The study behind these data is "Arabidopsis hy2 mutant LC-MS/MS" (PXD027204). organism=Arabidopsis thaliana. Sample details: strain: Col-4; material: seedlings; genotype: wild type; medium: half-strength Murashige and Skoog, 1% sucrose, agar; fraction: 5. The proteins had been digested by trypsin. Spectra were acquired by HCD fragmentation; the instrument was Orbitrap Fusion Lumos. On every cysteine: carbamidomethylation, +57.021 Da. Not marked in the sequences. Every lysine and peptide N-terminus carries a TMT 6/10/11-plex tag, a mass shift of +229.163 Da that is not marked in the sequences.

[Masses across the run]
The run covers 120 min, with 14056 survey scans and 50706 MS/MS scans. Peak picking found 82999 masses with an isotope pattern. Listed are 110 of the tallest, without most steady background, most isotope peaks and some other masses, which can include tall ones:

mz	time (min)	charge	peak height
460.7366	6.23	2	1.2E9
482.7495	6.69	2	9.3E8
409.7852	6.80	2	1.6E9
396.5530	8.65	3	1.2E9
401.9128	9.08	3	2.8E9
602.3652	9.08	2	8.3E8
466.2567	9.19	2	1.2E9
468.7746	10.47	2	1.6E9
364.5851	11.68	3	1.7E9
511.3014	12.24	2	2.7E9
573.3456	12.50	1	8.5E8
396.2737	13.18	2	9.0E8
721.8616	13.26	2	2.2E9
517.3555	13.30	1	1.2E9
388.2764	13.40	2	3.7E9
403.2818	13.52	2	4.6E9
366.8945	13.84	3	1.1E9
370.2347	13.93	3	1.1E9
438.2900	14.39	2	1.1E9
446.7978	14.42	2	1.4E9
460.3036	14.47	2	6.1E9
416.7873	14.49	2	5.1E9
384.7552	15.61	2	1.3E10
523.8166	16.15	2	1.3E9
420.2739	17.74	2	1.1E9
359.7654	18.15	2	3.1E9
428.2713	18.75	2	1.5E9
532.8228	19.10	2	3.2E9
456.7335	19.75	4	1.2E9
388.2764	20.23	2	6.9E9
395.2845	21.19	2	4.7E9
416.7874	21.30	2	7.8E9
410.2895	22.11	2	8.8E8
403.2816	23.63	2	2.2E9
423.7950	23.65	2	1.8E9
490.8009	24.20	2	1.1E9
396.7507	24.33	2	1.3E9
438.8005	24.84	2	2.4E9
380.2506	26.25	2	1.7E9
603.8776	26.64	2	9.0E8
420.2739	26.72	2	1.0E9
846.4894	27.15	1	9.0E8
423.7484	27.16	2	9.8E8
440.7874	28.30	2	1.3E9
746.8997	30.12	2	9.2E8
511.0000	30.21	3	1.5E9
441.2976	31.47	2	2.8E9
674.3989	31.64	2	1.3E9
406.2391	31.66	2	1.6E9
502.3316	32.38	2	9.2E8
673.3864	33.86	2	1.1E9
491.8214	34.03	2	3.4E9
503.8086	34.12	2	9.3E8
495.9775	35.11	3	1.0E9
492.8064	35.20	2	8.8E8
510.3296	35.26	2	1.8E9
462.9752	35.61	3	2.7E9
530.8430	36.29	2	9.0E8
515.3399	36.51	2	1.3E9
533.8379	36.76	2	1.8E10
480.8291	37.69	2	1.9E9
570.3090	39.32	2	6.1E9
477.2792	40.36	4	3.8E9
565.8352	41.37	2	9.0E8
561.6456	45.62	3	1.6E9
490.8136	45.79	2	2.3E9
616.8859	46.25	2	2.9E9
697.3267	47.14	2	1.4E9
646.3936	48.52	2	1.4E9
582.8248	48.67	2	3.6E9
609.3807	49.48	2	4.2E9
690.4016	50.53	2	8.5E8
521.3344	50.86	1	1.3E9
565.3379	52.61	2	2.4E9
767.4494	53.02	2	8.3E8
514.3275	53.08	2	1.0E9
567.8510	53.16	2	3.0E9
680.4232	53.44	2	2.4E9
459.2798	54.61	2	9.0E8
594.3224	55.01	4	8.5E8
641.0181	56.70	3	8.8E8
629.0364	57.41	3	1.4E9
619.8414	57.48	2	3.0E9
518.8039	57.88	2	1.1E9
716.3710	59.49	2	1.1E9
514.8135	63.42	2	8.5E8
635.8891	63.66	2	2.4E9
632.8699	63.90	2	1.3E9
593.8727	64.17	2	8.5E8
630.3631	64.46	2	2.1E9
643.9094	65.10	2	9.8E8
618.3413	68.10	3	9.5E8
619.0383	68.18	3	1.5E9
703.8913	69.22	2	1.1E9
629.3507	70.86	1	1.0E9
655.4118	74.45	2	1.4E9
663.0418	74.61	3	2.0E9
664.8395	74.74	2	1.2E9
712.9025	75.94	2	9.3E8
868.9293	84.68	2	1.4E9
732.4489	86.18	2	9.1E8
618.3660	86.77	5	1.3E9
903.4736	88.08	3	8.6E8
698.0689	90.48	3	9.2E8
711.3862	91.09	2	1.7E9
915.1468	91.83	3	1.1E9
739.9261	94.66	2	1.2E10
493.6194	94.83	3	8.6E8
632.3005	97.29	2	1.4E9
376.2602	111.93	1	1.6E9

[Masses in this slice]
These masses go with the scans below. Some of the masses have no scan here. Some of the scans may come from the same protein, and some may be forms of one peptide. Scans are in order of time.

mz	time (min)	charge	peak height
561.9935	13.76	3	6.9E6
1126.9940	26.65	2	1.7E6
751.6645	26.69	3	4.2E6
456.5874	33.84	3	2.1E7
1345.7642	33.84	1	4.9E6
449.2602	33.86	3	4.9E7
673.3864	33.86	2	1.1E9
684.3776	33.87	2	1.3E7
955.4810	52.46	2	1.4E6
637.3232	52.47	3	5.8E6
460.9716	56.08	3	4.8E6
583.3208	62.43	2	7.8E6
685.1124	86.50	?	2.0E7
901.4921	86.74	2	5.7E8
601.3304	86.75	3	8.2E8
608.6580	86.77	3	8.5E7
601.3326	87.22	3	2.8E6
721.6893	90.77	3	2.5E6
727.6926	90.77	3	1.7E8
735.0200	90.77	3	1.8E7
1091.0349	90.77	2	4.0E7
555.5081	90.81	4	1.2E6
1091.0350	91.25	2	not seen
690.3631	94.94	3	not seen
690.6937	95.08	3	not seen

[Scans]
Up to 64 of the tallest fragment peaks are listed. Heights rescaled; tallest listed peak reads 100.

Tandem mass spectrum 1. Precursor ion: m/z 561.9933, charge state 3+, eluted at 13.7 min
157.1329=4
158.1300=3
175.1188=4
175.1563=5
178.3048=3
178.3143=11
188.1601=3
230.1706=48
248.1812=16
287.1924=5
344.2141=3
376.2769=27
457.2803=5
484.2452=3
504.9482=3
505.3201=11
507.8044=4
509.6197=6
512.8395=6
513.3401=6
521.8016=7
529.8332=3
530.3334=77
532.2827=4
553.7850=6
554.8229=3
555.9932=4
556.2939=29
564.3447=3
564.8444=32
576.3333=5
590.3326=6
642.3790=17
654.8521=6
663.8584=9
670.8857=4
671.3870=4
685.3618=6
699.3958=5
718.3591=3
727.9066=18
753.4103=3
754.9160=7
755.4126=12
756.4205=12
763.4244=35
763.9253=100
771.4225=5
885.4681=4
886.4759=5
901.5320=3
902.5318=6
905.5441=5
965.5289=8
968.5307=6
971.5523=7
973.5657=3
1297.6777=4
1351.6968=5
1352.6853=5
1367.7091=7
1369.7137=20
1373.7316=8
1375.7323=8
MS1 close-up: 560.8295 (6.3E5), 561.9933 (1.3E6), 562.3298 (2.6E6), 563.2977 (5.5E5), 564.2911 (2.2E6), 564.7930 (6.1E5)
Top hit: GGPDKEHEK
Estimated confidence: 0.99
Protein: UDP-glucose:glycoprotein glucosyltransferase (UGGT, Q0WL80)
Ions assigned:
whole tag 230.1706
y5^2 564.8444
b4 556.2939
y1 376.2769
y3 642.3790
y2 505.3201
b6^2 521.8016
b8^2 654.8521
b7^2 590.3326
y4 771.4225
y8^2 699.3958
b5^2 457.2803
b1 287.1924
y7^2 isotope 671.3870
prec-H2O^3 555.9932
y7^2 670.8857
b2 344.2141
y4-H2O 753.4103

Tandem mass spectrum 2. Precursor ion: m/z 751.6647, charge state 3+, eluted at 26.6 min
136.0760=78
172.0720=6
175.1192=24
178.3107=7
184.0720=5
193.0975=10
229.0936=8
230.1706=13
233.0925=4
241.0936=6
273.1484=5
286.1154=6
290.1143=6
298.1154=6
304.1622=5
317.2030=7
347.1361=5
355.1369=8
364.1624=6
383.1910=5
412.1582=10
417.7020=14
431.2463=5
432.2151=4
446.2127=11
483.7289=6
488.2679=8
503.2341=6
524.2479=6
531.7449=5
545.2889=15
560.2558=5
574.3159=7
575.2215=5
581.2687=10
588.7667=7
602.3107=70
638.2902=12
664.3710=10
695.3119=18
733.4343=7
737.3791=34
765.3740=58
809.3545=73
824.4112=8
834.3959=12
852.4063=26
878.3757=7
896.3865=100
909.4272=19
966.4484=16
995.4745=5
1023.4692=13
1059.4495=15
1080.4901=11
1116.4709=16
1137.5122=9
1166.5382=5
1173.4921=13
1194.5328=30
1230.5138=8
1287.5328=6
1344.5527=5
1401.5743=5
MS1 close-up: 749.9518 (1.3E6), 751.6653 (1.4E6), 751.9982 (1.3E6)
Top hit: SGGGGGYSGGGGGGYSGGGGGGYER
Estimated confidence: 0.99
Protein: Glycine-rich RNA-binding protein 8 (RBG8, Q03251)
Ions assigned:
y10 896.3865
imm. Y 136.0760
y9 809.3545
b6 602.3107
b7 765.3740
a7 737.3791
b14 1194.5328
b8 852.4063
y1 175.1192
b9 909.4272
y7 695.3119
y12 1116.4709
b10 966.4484
y11 1059.4495
b5 545.2889
b11 1023.4692
y13 1173.4921
whole tag 230.1706
b8-H2O 834.3959
y6 638.2902
b12 1080.4901
y5 581.2687
b13 1137.5122
a8 824.4112
b4 488.2679
y14 1230.5138
internal GGGG 229.0936
y10-H2O 878.3757
a6 574.3159
b1 317.2030
y15 1287.5328
y4 524.2479
internal GGG 172.0720
y17 1401.5743
b3 431.2463
a14 1166.5382
y2 304.1622
y16 1344.5527
a11 995.4745

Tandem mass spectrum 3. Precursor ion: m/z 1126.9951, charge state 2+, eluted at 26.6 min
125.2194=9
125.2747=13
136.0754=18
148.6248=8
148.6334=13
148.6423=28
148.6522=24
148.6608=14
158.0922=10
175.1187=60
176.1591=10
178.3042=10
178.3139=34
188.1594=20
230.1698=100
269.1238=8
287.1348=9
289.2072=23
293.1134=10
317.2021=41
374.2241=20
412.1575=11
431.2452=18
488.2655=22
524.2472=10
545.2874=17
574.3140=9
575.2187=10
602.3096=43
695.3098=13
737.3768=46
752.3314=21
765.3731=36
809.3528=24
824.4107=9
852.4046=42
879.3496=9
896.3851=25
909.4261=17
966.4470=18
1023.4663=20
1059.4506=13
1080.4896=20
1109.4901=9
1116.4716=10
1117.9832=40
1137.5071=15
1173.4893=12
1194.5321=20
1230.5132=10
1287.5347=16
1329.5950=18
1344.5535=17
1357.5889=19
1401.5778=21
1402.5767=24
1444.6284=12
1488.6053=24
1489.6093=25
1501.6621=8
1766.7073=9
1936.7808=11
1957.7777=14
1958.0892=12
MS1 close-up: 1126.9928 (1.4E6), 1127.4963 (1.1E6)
Same neutral mass as scan 2, at another charge and at about the same time. Shared peaks include scan 2's y10, y11, y12, y13, y14, y15, y16 and y17.
Top hit: SGGGGGYSGGGGGGYSGGGGGGYER
Estimated confidence: 0.99
Protein: Glycine-rich RNA-binding protein 8 (RBG8, Q03251)
Ions assigned:
whole tag 230.1698
y1 175.1187
a7 737.3768
b6 602.3096
b8 852.4046
b1 317.2021
prec-H2O^2 1117.9832
b7 765.3731
y10 896.3851
y18 isotope 1489.6093
y18 1488.6053
y9 809.3528
y17 isotope 1402.5767
a1 289.2072
b4 488.2655
y8 752.3314
y17 1401.5778
b2 374.2241
b14 1194.5321
b12 1080.4896
b11 1023.4663
b15 1357.5889
b3 431.2452
b10 966.4470
a15 1329.5950
imm. Y 136.0754
b5 545.2874
b9 909.4261
y16 1344.5535
y15 1287.5347
b13 1137.5071
y11 1059.4506
y7 695.3098
b16 1444.6284
y13 1173.4893
y24 1936.7808
y14 1230.5132
y1-NH3 158.0922
internal YE 293.1134
y12 1116.4716
y4 524.2472
a6 574.3140
y2-NH3 287.1348
a8 824.4107
b17 1501.6621

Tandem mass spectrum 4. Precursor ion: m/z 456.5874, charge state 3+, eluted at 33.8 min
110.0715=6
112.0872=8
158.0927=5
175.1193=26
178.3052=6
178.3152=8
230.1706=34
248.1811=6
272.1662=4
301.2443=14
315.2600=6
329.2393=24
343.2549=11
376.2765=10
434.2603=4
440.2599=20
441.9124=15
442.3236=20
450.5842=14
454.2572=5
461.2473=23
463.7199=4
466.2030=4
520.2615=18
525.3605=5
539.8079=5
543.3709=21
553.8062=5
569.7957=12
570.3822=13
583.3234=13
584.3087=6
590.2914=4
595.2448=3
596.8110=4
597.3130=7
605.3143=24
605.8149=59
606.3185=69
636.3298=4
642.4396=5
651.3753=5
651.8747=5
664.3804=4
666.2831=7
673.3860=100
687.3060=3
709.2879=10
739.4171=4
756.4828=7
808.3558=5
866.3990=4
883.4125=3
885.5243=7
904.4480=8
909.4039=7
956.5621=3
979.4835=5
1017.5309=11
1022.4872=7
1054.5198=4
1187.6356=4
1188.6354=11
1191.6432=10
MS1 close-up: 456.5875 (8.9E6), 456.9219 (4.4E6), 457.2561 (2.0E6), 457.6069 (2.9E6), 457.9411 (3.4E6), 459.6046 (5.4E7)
Top hit: VITVNEAQSR, carrying a sodium ion in place of a proton (+21.982 Da) at an undetermined site
Estimated confidence: 0.90
Protein: Glycine-rich RNA-binding protein 8 (RBG8, Q03251)
Ions assigned:
whole tag 230.1706
y1 175.1193
b1 329.2393
y4 461.2473
b3 543.3709
b2 442.3236
y9^2 520.2615
prec-H2O^3 450.5842
a1 301.2443
y6-NH3 709.2879
imm. R-NH3 112.0872
y8-NH3 909.4039
y9-NH3 1022.4872
b5 756.4828
y1-NH3 158.0927
b3-H2O 525.3605
y7-NH3 808.3558
b4 642.4396
y8^2 463.7199
y5-NH3 595.2448

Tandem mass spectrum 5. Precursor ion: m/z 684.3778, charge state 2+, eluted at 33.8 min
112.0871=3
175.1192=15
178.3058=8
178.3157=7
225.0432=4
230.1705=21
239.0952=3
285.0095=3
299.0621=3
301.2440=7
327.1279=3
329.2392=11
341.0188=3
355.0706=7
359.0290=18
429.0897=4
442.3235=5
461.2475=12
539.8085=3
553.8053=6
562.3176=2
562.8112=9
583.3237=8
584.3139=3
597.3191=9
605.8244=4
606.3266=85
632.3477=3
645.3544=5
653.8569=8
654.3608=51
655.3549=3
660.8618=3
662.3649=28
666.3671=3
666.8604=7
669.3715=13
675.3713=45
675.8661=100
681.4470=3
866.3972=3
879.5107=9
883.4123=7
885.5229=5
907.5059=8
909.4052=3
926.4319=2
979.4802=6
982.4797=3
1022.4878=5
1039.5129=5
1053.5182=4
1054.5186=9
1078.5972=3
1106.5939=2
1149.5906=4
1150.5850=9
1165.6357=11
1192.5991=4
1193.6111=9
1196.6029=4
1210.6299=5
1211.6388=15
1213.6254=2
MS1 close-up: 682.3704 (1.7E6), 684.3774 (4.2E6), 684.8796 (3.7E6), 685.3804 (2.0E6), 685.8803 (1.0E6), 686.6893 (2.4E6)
The same neutral mass as scan 4, at another charge and at about the same time. Recurring here: scan 4's b1, b2, y1 and y4.
Top hit: VITVNEAQSR and a sodium ion in place of a proton (+21.982 Da), position not fixed by the fragments
Estimated confidence: 0.60
Protein: Glycine-rich RNA-binding protein 8 (RBG8, Q03251), if the peptide is right
Ions assigned:
prec-NH3^2 675.8661
prec-H2O^2 675.3713
whole tag 230.1705
y1 175.1192
y4 461.2475
b1 329.2392
a6 879.5107
b6 907.5059
a1 301.2440
y9-NH3 1022.4878
y9 1039.5129
b2 442.3235
imm. R-NH3 112.0871
y8-NH3 909.4052
b8 1106.5939
y8 926.4319

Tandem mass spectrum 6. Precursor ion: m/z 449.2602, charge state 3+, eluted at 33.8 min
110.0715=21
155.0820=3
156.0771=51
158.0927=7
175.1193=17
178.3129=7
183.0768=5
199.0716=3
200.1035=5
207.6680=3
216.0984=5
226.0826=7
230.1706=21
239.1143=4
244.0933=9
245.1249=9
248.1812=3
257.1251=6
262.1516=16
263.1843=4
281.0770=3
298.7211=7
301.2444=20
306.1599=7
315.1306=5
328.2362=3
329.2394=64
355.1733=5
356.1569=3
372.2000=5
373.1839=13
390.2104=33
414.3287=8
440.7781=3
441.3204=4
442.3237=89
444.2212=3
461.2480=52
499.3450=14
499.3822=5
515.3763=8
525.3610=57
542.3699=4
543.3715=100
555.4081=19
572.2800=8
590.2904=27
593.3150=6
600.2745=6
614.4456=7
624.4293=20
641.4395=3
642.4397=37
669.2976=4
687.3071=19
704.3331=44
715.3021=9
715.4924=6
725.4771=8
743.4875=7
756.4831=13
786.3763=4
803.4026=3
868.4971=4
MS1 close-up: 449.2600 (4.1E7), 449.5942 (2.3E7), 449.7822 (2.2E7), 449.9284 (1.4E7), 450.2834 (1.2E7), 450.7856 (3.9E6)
Relative to scan 4, this peptide measures about 21.98 Da lighter. The peaks in common include scan 4's b1, b2, b3, b4, b5, y1 and y4.
Top hit: VITVNEAQSR
Estimated confidence: 0.99
Protein: Glycine-rich RNA-binding protein 8 (RBG8, Q03251)
Ions assigned:
b3 543.3715
b2 442.3237
b1 329.2394
b3-H2O 525.3610
y4 461.2480
y6 704.3331
b4 642.4397
y3 390.2104
y5 590.2904
whole tag 230.1706
b4-H2O 624.4293
a1 301.2444
y6-NH3 687.3071
y1 175.1193
y2 262.1516
y3-NH3 373.1839
b5 756.4831
y2-NH3 245.1249
internal NE 244.0933
a3 515.3763
a2 414.3287
y5-H2O 572.2800
y1-NH3 158.0927
internal NE-H2O 226.0826
a4 614.4456
y3-H2O 372.2000
internal QS 216.0984
internal AQ 200.1035
internal NEA 315.1306
y7-NH3 786.3763
b6-NH3 868.4971
y4-NH3 444.2212
y7 803.4026

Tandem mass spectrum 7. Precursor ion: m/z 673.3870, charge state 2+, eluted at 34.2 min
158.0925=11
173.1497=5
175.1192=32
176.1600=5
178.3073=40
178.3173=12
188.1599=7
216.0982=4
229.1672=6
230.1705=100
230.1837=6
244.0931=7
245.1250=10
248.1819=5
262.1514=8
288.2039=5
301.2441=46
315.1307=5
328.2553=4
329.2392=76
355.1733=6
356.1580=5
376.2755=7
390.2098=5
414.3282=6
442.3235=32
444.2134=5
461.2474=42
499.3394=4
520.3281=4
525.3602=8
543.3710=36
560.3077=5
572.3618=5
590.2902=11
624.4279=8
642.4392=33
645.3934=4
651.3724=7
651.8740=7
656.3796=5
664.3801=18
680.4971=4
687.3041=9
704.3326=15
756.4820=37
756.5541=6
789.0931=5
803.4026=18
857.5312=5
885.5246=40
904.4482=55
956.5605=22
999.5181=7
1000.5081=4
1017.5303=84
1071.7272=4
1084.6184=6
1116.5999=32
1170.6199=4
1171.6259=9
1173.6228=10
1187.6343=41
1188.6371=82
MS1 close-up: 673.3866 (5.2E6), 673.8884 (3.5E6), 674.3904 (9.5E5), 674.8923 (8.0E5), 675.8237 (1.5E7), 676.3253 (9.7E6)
The same neutral mass as scan 6, in a different charge state and at about the same time. Recurring here: scan 6's b5, y1, y2, y3, y4, y5, y6 and y7.
Top hit: VITVNEAQSR
Estimated confidence: 0.99
Protein: Glycine-rich RNA-binding protein 8 (RBG8, Q03251)
Ions assigned:
whole tag 230.1705
y9 1017.5303
b1 329.2392
y8 904.4482
a1 301.2441
y4 461.2474
b6 885.5246
b5 756.4820
b3 543.3710
b4 642.4392
b2 442.3235
y1 175.1192
b7 956.5605
y7 803.4026
prec-H2O^2 664.3801
y6 704.3326
y5 590.2902
y1-NH3 158.0925
y2-NH3 245.1250
y6-NH3 687.3041
y2 262.1514
b4-H2O 624.4279
b3-H2O 525.3602
y9-H2O 999.5181
internal NE 244.0931
b8 1084.6184
a2 414.3282
internal NEA 315.1307
y3 390.2098
a6 857.5312
internal QS 216.0982
y9-NH3 1000.5081

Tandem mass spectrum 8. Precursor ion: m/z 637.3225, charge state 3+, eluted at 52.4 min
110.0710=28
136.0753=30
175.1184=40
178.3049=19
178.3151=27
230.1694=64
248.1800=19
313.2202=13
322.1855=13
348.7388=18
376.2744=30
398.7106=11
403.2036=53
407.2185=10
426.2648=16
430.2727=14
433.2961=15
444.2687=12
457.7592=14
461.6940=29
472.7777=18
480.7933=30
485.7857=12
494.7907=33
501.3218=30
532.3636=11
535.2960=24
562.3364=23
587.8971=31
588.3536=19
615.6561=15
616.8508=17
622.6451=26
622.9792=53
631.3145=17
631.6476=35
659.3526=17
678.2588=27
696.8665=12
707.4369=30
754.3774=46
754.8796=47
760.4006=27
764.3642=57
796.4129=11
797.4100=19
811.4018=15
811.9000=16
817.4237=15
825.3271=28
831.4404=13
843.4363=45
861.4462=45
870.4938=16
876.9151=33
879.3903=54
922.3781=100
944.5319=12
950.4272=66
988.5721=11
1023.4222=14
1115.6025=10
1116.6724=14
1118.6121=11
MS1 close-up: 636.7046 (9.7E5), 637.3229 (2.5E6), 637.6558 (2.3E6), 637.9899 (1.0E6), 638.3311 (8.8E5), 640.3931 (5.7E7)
Top hit: GRPLAYTPFCDNNR
Estimated confidence: 0.99
Protein: UDP-glucose:glycoprotein glucosyltransferase (UGGT, Q0WL80)
Ions assigned:
y7 922.3781
whole tag 230.1694
y3 403.2036
b11^2 isotope 754.8796
b11^2 754.3774
y1 175.1184
prec-NH3^3 631.6476
b7^2 494.7907
imm. Y 136.0753
b5-NH3 707.4369
y7^2 461.6940
y6 825.3271
y5 678.2588
b9^2 616.8508
prec-H2O^3 631.3145
b12^2 isotope 811.9000
b2-NH3 426.2648
b6-NH3 870.4938
b12^2 811.4018
y8 1023.4222
b6^2 444.2687
b10^2 696.8665
b7-H2O^2 485.7857
b7 988.5721

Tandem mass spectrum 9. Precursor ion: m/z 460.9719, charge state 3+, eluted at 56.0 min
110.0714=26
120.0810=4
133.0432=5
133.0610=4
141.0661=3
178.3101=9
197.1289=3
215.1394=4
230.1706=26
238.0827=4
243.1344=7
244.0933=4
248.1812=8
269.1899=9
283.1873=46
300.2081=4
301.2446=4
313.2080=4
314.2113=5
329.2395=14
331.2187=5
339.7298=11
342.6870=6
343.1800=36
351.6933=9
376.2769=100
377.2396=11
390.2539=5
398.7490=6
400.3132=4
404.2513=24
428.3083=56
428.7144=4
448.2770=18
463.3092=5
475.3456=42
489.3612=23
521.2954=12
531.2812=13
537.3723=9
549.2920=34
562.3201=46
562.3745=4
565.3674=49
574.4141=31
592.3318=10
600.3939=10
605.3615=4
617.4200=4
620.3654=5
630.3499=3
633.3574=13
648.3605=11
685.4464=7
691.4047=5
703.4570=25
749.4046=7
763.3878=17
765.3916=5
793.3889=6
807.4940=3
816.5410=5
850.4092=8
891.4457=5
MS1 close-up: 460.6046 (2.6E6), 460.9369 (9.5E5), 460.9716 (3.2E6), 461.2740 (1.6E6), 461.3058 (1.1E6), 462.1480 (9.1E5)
Top hit: VVHLEVVK
Estimated confidence: 0.99
Protein: UDP-glucose:glycoprotein glucosyltransferase (UGGT, Q0WL80)
Ions assigned:
y1 376.2769
b2 428.3083
b3 565.3674
b3^2 283.1873
y2 475.3456
y3 574.4141
whole tag 230.1706
imm. H 110.0714
y4 703.4570
b5^2 404.2513
b1 329.2395
b4^2 339.7298
a3 537.3723
y4-H2O 685.4464
internal LE 243.1344
y5 816.5410
a1 301.2446
a2 400.3132
internal LE-CO 215.1394
b5 807.4940

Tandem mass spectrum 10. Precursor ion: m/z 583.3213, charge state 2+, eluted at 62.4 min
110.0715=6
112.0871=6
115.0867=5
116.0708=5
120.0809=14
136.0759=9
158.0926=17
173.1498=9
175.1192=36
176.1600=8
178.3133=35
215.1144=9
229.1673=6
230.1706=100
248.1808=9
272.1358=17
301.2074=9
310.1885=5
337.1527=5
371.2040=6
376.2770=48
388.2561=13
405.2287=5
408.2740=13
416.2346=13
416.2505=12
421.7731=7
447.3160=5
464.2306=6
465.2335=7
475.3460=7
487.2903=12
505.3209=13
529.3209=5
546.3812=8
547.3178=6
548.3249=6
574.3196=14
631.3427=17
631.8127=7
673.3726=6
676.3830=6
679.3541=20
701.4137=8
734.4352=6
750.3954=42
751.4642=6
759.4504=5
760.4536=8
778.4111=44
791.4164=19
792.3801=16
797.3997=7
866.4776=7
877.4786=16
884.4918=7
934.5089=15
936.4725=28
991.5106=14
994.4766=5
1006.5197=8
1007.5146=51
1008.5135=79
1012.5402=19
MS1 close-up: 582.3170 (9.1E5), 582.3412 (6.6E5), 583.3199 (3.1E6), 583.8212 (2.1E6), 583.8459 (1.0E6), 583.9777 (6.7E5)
Top hit: WASGFVGGR
Estimated confidence: 0.99
Protein: UDP-glucose:glycoprotein glucosyltransferase (UGGT, Q0WL80)
Ions assigned:
whole tag 230.1706
b5 778.4111
y8 750.3954
y1 175.1192
y7 679.3541
y3-NH3 272.1358
y1-NH3 158.0926
b4 631.3427
b6 877.4786
b7 934.5089
b3 574.3196
imm. F 120.0809
a1 388.2561
b2 487.2903
b1 416.2505
y2-NH3 215.1144
y4-NH3 371.2040
imm. R-NH3 112.0871

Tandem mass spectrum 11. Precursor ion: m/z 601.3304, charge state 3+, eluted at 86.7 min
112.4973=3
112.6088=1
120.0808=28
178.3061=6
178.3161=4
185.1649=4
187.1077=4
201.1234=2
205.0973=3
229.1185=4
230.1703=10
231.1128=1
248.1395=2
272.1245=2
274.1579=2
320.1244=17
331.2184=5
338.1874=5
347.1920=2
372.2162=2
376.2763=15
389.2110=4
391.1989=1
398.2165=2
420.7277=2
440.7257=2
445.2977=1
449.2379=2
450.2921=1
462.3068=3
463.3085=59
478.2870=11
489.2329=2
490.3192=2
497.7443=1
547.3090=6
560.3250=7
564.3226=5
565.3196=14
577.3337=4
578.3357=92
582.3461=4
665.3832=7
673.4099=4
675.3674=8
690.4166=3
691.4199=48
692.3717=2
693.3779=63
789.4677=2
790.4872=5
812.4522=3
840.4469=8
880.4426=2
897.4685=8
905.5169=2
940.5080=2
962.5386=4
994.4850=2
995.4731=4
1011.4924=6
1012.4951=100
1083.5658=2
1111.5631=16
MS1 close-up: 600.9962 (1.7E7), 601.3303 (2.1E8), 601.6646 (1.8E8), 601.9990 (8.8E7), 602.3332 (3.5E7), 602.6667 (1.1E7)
Top hit: TFSQFGDVIDSK
Estimated confidence: 0.99
Protein: Glycine-rich RNA-binding protein 8 (RBG8, Q03251)
Ions assigned:
b7 1012.4951
y3 578.3357
b4 693.3779
y2 463.3085
y4 691.4199
imm. F 120.0808
internal FGD 320.1244
b8 1111.5631
y1 376.2763
b3 565.3196
b2 478.2870
whole tag 230.1703
b5 840.4469
b4-H2O 675.3674
b6 897.4685
a4 665.3832
y3-H2O 560.3250
b3-H2O 547.3090
b1 331.2184
y5 790.4872
y7 962.5386
internal ID 229.1185
b7-NH3 995.4731
y4-H2O 673.4099
a5 812.4522
internal FG 205.0973
b6-NH3 880.4426
a8 1083.5658
y6 905.5169
internal GDV 272.1245
internal ID-CO 201.1234
b7-H2O 994.4850
y2-H2O 445.2977
a2 450.2921

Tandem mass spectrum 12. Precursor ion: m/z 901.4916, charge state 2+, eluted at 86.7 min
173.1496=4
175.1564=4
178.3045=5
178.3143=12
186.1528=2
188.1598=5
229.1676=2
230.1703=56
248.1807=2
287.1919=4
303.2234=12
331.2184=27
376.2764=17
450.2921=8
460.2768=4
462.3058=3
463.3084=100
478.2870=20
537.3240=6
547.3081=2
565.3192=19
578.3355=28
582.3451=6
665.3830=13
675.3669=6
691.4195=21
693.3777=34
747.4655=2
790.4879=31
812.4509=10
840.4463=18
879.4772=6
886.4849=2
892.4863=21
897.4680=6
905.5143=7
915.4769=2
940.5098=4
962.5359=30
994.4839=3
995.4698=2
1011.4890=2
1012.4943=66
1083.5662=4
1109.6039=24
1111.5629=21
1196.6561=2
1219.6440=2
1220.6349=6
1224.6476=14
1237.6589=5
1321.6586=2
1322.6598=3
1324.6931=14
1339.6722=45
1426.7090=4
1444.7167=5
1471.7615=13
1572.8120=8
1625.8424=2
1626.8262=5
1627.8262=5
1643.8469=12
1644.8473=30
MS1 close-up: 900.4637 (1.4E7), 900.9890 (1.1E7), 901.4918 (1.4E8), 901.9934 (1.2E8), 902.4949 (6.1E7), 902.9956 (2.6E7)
The same neutral mass as scan 11, in a different charge state and at about the same time. The peaks in common include scan 11's b8, y1, y2, y3, y4, y5, y6 and y7.
Top hit: TFSQFGDVIDSK
Estimated confidence: 0.99
Protein: Glycine-rich RNA-binding protein 8 (RBG8, Q03251)
Ions assigned:
y2 463.3084
b7 1012.4943
whole tag 230.1703
b10 1339.6722
b4 693.3777
y5 790.4879
y7 962.5359
y3 578.3355
b1 331.2184
y8 1109.6039
b8 1111.5629
y4 691.4195
prec-H2O^2 892.4863
b2 478.2870
b3 565.3192
b5 840.4463
y1 376.2764
b9 1224.6476
y10 1324.6931
a4 665.3830
y11 1471.7615
a1 303.2234
a5 812.4509
a2 450.2921
y6 905.5143
y9-NH3 1220.6349
a3 537.3240
b6 897.4680
b4-H2O 675.3669
y9 1237.6589
b11 1426.7090
b2-H2O 460.2768
a8 1083.5662
b10-NH3 1322.6598
b7-H2O 994.4839
b7-NH3 995.4698
b3-H2O 547.3081
a9 1196.6561
b10-H2O 1321.6586
y9-H2O 1219.6440

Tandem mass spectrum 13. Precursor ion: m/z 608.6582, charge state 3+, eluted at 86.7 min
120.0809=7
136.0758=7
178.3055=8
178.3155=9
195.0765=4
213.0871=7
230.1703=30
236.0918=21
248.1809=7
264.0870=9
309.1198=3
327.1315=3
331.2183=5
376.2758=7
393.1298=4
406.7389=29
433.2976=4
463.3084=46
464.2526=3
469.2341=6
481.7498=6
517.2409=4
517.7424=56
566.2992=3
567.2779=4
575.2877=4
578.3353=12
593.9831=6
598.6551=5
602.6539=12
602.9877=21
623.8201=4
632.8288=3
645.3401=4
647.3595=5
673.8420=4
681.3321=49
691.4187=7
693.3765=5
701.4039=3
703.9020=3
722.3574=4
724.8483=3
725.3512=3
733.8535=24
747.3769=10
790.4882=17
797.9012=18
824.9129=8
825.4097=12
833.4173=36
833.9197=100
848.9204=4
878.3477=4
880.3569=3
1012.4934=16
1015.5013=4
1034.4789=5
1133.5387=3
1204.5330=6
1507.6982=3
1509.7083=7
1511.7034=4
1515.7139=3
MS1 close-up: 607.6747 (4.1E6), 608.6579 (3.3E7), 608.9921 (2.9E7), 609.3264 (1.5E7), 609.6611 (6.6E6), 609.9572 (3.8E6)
Compared with scan 11, this peptide measures about 21.98 Da heavier. Recurring here: that scan's b1, b4, y1, y2, y3, y4 and y5. Shifted by that mass: that scan's b7 to 1034.4789, b8 to 1133.5387.
Top hit: TFSQFGDVIDSK with a sodium ion in place of a proton (+21.982 Da) (unlocalised)
Estimated confidence: 0.90
Protein: Glycine-rich RNA-binding protein 8 (RBG8, Q03251)
Ions assigned:
y2 463.3084
whole tag 230.1703
prec-NH3^3 602.9877
y5 790.4882
y3 578.3353
prec-H2O^3 602.6539
y11^2 747.3769
y4 691.4187
imm. F 120.0809
y1 376.2758
b4 693.3765
b1 331.2183
b7 1034.4789
y10^2 673.8420
b8 1133.5387
y6^2 464.2526
y8^2 566.2992

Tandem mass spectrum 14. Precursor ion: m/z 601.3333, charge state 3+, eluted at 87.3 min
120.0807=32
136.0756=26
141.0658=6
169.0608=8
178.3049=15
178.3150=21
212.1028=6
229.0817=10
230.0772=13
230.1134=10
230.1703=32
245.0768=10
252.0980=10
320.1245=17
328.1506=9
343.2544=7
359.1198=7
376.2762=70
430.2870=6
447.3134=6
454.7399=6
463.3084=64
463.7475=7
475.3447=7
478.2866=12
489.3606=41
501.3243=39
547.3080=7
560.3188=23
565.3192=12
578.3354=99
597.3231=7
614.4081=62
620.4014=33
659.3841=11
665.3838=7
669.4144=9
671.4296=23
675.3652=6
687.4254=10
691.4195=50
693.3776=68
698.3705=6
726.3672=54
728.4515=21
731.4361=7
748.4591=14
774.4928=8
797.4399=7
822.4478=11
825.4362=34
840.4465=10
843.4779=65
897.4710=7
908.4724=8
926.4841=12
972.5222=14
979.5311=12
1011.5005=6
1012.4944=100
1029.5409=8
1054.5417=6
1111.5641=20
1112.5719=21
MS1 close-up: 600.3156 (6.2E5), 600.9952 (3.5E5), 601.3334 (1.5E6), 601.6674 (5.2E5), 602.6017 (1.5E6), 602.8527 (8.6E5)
Same precursor as scan 11. Recurring here: that scan's b5, b6, b7, b8, y1, y2, y3 and y4.
Top hit: TFSQFGDVIDSK
Estimated confidence: 0.99
Protein: Glycine-rich RNA-binding protein 8 (RBG8, Q03251)
Ions assigned:
b7 1012.4944
y3 578.3354
y1 376.2762
b4 693.3776
y2 463.3084
y4 691.4195
whole tag 230.1703
imm. F 120.0807
y3-H2O 560.3188
b8 isotope 1112.5719
b8 1111.5641
internal FGD 320.1245
b2 478.2866
b3 565.3192
b5 840.4465
b6 897.4710
a4 665.3838
b3-H2O 547.3080
b4-H2O 675.3652

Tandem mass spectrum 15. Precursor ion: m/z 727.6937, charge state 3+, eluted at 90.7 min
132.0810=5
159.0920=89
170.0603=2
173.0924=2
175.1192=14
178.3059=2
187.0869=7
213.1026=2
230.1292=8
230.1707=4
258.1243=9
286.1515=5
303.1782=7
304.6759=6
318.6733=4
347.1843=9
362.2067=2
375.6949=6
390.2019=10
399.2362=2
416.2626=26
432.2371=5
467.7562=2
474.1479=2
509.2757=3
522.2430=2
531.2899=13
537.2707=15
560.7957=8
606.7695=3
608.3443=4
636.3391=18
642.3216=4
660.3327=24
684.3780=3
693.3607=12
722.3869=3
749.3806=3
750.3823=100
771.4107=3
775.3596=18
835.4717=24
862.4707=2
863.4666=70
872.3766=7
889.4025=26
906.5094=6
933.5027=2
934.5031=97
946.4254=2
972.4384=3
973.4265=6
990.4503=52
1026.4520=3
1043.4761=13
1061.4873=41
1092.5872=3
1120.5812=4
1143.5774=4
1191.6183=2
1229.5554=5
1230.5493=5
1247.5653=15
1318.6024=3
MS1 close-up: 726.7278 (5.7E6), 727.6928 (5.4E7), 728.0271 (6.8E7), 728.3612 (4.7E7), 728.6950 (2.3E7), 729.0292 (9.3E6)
Top hit: CFVGGLAWATNDEDLQR
Estimated confidence: 0.99
Protein: Glycine-rich RNA-binding protein 8 (RBG8, Q03251)
Ions assigned:
b5 750.3823
b7 934.5031
imm. W 159.0920
b6 863.4666
y8 990.4503
y9 1061.4873
y3 416.2626
y7 889.4025
y5 660.3327
a6 835.4717
y6 775.3596
b3 636.3391
b2 537.2707
y10 1247.5653
y1 175.1192
y4 531.2899
y9-H2O 1043.4761
b4 693.3607
b1 390.2019
internal AW 258.1243
internal AW-CO 230.1292
y7-NH3 872.3766
y2 303.1782
y8-NH3 973.4265
a7 906.5094
y2-NH3 286.1515
y10-NH3 1230.5493
y10-H2O 1229.5554
b8 1120.5812
y5-H2O 642.3216
a3 608.3443
whole tag 230.1707
a2 509.2757
a5 722.3869
y11 1318.6024
a8 1092.5872
y8-H2O 972.4384
b9 1191.6183
y9-H2O^2 522.2430
y3-NH3 399.2362
internal NDED 474.1479
internal AT 173.0924
a1 362.2067

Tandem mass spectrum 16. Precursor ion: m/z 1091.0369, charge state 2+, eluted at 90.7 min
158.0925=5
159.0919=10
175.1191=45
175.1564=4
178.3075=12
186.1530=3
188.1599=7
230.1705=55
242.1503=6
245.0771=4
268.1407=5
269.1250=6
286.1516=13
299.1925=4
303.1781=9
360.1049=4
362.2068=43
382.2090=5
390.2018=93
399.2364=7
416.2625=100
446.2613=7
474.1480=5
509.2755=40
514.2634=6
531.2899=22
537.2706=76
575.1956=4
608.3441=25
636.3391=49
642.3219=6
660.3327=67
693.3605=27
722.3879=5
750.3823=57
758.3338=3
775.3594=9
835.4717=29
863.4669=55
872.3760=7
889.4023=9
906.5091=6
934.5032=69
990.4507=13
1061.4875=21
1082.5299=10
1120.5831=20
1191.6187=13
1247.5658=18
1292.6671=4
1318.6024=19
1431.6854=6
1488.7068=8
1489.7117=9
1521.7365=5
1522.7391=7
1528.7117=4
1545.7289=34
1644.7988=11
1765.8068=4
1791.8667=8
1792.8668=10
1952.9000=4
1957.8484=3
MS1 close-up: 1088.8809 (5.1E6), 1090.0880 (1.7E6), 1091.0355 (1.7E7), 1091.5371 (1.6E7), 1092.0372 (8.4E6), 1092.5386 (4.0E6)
Same neutral mass as scan 15, in a different charge state and at about the same time. Recurring here: that scan's y4, y5, y6, y7, y8, y9, y10 and y11.
Top hit: CFVGGLAWATNDEDLQR
Estimated confidence: 0.99
Protein: Glycine-rich RNA-binding protein 8 (RBG8, Q03251)
Ions assigned:
y3 416.2625
b1 390.2018
b2 537.2706
b7 934.5032
y5 660.3327
b5 750.3823
whole tag 230.1705
b6 863.4669
b3 636.3391
y1 175.1191
a1 362.2068
a2 509.2755
y14 1545.7289
a6 835.4717
b4 693.3605
a3 608.3441
y4 531.2899
y9 1061.4875
b8 1120.5831
y11 1318.6024
y10 1247.5658
y2-NH3 286.1516
y8 990.4507
b9 1191.6187
y15 1644.7988
y16 isotope 1792.8668
imm. W 159.0919
prec-NH3^2 1082.5299
y2 303.1781
y13 isotope 1489.7117
y7 889.4023
y6 775.3594
y13 1488.7068
y16 1791.8667
y7-NH3 872.3760
b12 isotope 1522.7391
y3-NH3 399.2364
y4-NH3 514.2634
a7 906.5091
y5-H2O 642.3219
internal LQ 242.1503
y12 1431.6854
b12 1521.7365
y1-NH3 158.0925
internal NDED 474.1480
a5 722.3879
b14 1765.8068
internal DED 360.1049
y14-NH3 1528.7117
b10 1292.6671
internal DE 245.0771
y6-NH3 758.3338

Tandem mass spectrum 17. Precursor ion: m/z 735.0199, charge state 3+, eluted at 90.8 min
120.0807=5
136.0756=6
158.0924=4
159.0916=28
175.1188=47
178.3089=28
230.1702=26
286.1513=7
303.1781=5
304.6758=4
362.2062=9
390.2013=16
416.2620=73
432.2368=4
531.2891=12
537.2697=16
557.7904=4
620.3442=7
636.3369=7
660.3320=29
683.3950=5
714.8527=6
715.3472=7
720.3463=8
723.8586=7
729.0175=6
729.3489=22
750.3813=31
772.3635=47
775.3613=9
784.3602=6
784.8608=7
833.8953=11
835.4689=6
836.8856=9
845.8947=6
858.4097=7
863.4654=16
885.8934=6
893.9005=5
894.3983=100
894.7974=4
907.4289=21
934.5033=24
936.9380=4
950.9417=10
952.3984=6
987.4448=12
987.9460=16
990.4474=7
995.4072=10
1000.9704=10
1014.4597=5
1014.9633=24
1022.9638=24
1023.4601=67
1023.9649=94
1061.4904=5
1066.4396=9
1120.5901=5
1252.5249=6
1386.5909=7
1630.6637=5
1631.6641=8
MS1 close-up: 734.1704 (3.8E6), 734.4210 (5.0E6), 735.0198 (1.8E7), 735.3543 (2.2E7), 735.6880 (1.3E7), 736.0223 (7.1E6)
Relative to scan 15, this peptide measures about 21.98 Da heavier. Recurring here: scan 15's b6, b7, b8, y1, y2, y3, y4 and y5.
Top hit: CFVGGLAWATNDEDLQR, carrying a sodium ion in place of a proton (+21.982 Da) at an undetermined site
Estimated confidence: 0.90
Protein: Glycine-rich RNA-binding protein 8 (RBG8, Q03251)
Ions assigned:
y3 416.2620
y1 175.1188
b5 750.3813
y5 660.3320
imm. W 159.0916
whole tag 230.1702
b7 934.5033
prec-NH3^3 729.3489
y16^2 907.4289
b6 863.4654
b1 390.2013
b2 537.2697
y4 531.2891
y15^2 833.8953
y8-NH3 995.4072
a1 362.2062
y14-H2O^2 775.3613
y9-NH3 1066.4396
y2-NH3 286.1513
b3 636.3369
y14^2 isotope 784.8608
y10-NH3 1252.5249
y14^2 784.3602
prec-H2O^3 729.0175
a6 835.4689
b8 1120.5901
imm. F 120.0807
y2 303.1781
y1-NH3 158.0924

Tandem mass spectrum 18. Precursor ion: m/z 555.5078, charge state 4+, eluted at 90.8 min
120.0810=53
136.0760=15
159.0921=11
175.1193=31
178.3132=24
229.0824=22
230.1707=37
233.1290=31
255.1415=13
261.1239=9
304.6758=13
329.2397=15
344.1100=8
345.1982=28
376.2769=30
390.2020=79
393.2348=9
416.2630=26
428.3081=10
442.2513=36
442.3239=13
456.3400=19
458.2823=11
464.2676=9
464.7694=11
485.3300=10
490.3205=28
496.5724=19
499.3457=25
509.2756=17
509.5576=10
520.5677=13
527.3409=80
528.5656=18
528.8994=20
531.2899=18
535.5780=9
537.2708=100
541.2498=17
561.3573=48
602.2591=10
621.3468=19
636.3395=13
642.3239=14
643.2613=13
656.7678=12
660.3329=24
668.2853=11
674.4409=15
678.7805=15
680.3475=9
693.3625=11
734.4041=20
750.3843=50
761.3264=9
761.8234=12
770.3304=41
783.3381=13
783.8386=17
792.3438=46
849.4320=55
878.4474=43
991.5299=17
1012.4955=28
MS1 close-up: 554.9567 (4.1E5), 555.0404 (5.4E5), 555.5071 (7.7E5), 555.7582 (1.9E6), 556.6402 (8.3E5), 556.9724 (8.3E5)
Relative to scan 15, this peptide measures about 37.94 Da heavier. Recurring here: scan 15's b2, b3, b4, b5, y1, y3, y4 and y5.
Top hit: CFVGGLAWATNDEDLQR, carrying a calcium ion in place of two protons (+37.947 Da) at an undetermined site
Estimated confidence: 0.90
Protein: Glycine-rich RNA-binding protein 8 (RBG8, Q03251)
Ions assigned:
b2 537.2708
b1 390.2020
imm. F 120.0810
b5 750.3843
y14^2 792.3438
whole tag 230.1707
y1 175.1193
y3 416.2630
y5 660.3329
y4 531.2899
a2 509.2756
y14-H2O^2 isotope 783.8386
y11^2 678.7805
y5-H2O 642.3239
b3 636.3395
y14-H2O^2 783.3381
y10^2 643.2613
imm. W 159.0921
b4 693.3625

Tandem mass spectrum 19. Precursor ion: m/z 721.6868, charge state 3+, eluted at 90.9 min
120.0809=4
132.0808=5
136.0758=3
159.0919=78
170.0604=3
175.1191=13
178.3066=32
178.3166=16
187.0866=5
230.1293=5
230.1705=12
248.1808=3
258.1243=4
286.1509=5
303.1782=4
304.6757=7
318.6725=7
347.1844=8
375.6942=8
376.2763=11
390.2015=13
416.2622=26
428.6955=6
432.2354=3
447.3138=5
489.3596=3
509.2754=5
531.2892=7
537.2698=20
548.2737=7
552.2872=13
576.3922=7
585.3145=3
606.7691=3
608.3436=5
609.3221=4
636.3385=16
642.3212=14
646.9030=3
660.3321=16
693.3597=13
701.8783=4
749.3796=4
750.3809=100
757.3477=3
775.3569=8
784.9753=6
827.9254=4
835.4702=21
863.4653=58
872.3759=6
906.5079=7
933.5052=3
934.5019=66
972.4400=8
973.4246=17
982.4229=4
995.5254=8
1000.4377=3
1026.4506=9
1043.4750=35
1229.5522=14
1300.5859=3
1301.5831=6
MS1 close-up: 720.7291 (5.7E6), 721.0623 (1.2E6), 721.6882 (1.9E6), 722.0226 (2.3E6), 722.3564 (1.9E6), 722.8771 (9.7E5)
Compared with scan 16, this peptide measures about 18.02 Da lighter. The peaks in common include scan 16's b6, b7, y1, y2, y3, y4, y5 and y6. Shifted by that mass: that scan's y8 to 972.4400, y9 to 1043.4750, y10 to 1229.5522, y11 to 1300.5859.
Top hit: CFVGGLAWAT[Dehydrated]NDEDLQR
Estimated confidence: 0.85
Protein: Glycine-rich RNA-binding protein 8 (RBG8, Q03251)
Ions assigned:
b5 750.3809
imm. W 159.0919
b7 934.5019
b6 863.4653
y9 1043.4750
y3 416.2622
a6 835.4702
b2 537.2698
y5 660.3321
b3 636.3385
y5-H2O 642.3212
y10 1229.5522
b1 390.2015
y1 175.1191
b4 693.3597
whole tag 230.1705
y9-NH3 1026.4506
y8 972.4400
y6 775.3569
y4 531.2892
a7 906.5079
y7-NH3 872.3759
a3 608.3436
a2 509.2754
internal AW-CO 230.1293
y2-NH3 286.1509
y2 303.1782
internal AW 258.1243
imm. F 120.0809
y11 1300.5859
y10-NH3^2 606.7691
y6-H2O 757.3477

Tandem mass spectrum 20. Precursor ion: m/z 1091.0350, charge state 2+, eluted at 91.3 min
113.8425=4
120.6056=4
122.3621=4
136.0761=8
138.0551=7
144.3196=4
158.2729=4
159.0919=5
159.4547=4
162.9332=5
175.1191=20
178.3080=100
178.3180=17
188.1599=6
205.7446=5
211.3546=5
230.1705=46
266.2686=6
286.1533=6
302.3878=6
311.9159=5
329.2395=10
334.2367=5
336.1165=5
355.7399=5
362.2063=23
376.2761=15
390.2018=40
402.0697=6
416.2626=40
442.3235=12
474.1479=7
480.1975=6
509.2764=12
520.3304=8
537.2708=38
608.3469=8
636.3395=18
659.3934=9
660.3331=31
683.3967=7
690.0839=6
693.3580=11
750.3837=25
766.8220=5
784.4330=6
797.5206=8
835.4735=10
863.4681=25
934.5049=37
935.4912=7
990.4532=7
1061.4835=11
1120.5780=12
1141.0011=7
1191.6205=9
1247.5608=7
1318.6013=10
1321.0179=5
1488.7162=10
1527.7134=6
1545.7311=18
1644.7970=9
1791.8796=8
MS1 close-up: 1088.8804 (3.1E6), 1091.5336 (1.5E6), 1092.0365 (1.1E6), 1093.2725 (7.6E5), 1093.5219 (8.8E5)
Same precursor as scan 16. The peaks in common include that scan's y8, y9, y10, y11, y13, y14, y15 and y16.
Top hit: CFVGGLAWATNDEDLQR
Estimated confidence: 0.99
Protein: Glycine-rich RNA-binding protein 8 (RBG8, Q03251)
Ions assigned:
whole tag 230.1705
y3 416.2626
b1 390.2018
b2 537.2708
b7 934.5049
y5 660.3331
b5 750.3837
b6 863.4681
a1 362.2063
y1 175.1191
b3 636.3395
y14 1545.7311
b8 1120.5780
a2 509.2764
y9 1061.4835
b4 693.3580
y11 1318.6013
a6 835.4735
y13 1488.7162
y15 1644.7970
b9 1191.6205
y16 1791.8796
a3 608.3469
y8 990.4532
internal NDED 474.1479
y10 1247.5608
y2-NH3 286.1533
y14-H2O 1527.7134
imm. W 159.0919

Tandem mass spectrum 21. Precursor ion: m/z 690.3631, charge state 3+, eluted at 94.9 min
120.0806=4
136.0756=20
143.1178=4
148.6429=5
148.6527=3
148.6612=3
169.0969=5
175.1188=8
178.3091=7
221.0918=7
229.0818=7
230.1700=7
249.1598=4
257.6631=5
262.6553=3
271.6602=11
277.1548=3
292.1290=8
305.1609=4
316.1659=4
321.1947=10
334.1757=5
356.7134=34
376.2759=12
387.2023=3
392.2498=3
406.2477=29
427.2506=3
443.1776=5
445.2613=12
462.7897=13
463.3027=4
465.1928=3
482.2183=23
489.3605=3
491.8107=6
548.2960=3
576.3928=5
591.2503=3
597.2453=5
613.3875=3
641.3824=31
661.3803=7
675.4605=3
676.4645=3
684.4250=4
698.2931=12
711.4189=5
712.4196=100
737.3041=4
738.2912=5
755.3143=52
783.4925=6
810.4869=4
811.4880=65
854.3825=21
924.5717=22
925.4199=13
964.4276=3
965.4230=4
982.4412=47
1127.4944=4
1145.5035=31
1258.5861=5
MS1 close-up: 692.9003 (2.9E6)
Top hit: AGSPVAVLYGAVGTDCFR
Estimated confidence: 0.99
Protein: UDP-glucose:glycoprotein glucosyltransferase (UGGT, Q0WL80)
Ions assigned:
b6 712.4196
b7 811.4880
y6 755.3143
y9 982.4412
y10 1145.5035
b5 641.3824
y3 482.2183
b8 924.5717
y7 854.3825
imm. Y 136.0756
y8 925.4199
y5 698.2931
b3 445.2613
internal YGA 292.1290
y1 175.1188
whole tag 230.1700
internal YG 221.0918
a7 783.4925
y11 1258.5861
y4 597.2453
internal LYG 334.1757
y6-NH3 738.2912
internal LY-CO 249.1598
imm. F 120.0806
a6 684.4250
y6-H2O 737.3041
y2-NH3 305.1609
y9-NH3 965.4230
y10-H2O 1127.4944
internal LY 277.1548
y3-NH3 465.1928
a5 613.3875
y9-H2O 964.4276
b3-H2O 427.2506

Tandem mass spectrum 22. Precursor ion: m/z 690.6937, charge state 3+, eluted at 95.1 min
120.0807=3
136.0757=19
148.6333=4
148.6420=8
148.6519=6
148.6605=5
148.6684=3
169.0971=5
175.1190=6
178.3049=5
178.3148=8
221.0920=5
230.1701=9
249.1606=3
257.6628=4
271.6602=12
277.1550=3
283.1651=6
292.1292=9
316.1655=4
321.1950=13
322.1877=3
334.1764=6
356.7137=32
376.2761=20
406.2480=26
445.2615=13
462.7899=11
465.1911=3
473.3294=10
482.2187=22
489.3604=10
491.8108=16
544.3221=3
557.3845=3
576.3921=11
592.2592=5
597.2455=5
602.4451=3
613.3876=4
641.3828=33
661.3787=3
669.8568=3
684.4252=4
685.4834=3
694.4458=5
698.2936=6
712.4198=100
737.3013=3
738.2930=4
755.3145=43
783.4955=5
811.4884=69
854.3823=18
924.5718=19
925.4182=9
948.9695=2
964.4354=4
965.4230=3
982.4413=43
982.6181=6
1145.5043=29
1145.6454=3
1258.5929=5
Top hit: AGSPVAVLYGAVGTDCFR selected as M+1
Estimated confidence: 0.99
Protein: UDP-glucose:glycoprotein glucosyltransferase (UGGT, Q0WL80)
Ions assigned:
b6 712.4198
b7 811.4884
y9 982.4413
y6 755.3145
b5 641.3828
y10 1145.5043
y3 482.2187
imm. Y 136.0757
b8 924.5718
y7 854.3823
b3 445.2615
internal YGA 292.1292
whole tag 230.1701
y8 925.4182
y5 698.2936
y1 175.1190
internal LYG 334.1764
y11 1258.5929
internal YG 221.0920
y4 597.2455
a7 783.4955
a5 613.3876
y6-NH3 738.2930
y9-H2O 964.4354
a6 684.4252
internal LY-CO 249.1606
y2 322.1877
imm. F 120.0807
y6-H2O 737.3013
y3-NH3 465.1911
internal LY 277.1550
y9-NH3 965.4230

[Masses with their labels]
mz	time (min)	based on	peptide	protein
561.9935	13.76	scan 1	GGPDKEHEK	UGGT
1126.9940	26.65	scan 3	SGGGGGYSGGGGGGYSGGGGGGYER	RBG8
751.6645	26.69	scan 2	SGGGGGYSGGGGGGYSGGGGGGYER	RBG8
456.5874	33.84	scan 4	VITVNEAQSR with a sodium ion in place of a proton (+21.982 Da); the site is not settled	RBG8
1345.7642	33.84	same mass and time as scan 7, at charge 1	VITVNEAQSR	RBG8
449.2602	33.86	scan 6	VITVNEAQSR	RBG8
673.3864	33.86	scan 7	VITVNEAQSR	RBG8
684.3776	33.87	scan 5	VITVNEAQSR with a sodium ion in place of a proton (+21.982 Da); the site is not settled (uncertain)	RBG8, if the peptide is right
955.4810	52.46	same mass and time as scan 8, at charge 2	GRPLAYTPFCDNNR	UGGT
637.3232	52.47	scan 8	GRPLAYTPFCDNNR	UGGT
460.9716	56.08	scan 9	VVHLEVVK	UGGT
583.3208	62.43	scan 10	WASGFVGGR	UGGT
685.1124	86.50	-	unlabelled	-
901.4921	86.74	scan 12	TFSQFGDVIDSK	RBG8
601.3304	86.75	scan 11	TFSQFGDVIDSK	RBG8
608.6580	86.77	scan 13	TFSQFGDVIDSK, carrying a sodium ion in place of a proton (+21.982 Da) at an undetermined site	RBG8
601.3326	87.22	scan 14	TFSQFGDVIDSK	RBG8
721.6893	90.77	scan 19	CFVGGLAWAT[Dehydrated]NDEDLQR	RBG8
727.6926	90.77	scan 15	CFVGGLAWATNDEDLQR	RBG8
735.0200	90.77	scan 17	CFVGGLAWATNDEDLQR + a sodium ion in place of a proton (+21.982 Da) (site open)	RBG8
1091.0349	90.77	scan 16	CFVGGLAWATNDEDLQR	RBG8
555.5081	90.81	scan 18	CFVGGLAWATNDEDLQR plus a calcium ion in place of two protons (+37.947 Da), site not determined	RBG8
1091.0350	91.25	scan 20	CFVGGLAWATNDEDLQR	RBG8
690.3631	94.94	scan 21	AGSPVAVLYGAVGTDCFR	UGGT
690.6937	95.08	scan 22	AGSPVAVLYGAVGTDCFR selected as M+1	UGGT

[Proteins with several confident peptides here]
- Scans 1, 8, 9, 10, 21 and 22: 5 peptides of UDP-glucose:glycoprotein glucosyltransferase (UGGT, Q0WL80). These scans cover residues 190-207, 1230-1237, 1271-1279, 1285-1293 and 1422-1435 of its 1613 residues.
- Scans 2, 3, 4, 6, 7, 11, 12, 13, 14, 15, 16, 17, 18, 19 and 20: 4 peptides of Glycine-rich RNA-binding protein 8 (RBG8, Q03251). These scans cover residues 8-36, 76-85 and 103-127 of its 169 residues. Scan 5 may belong here too.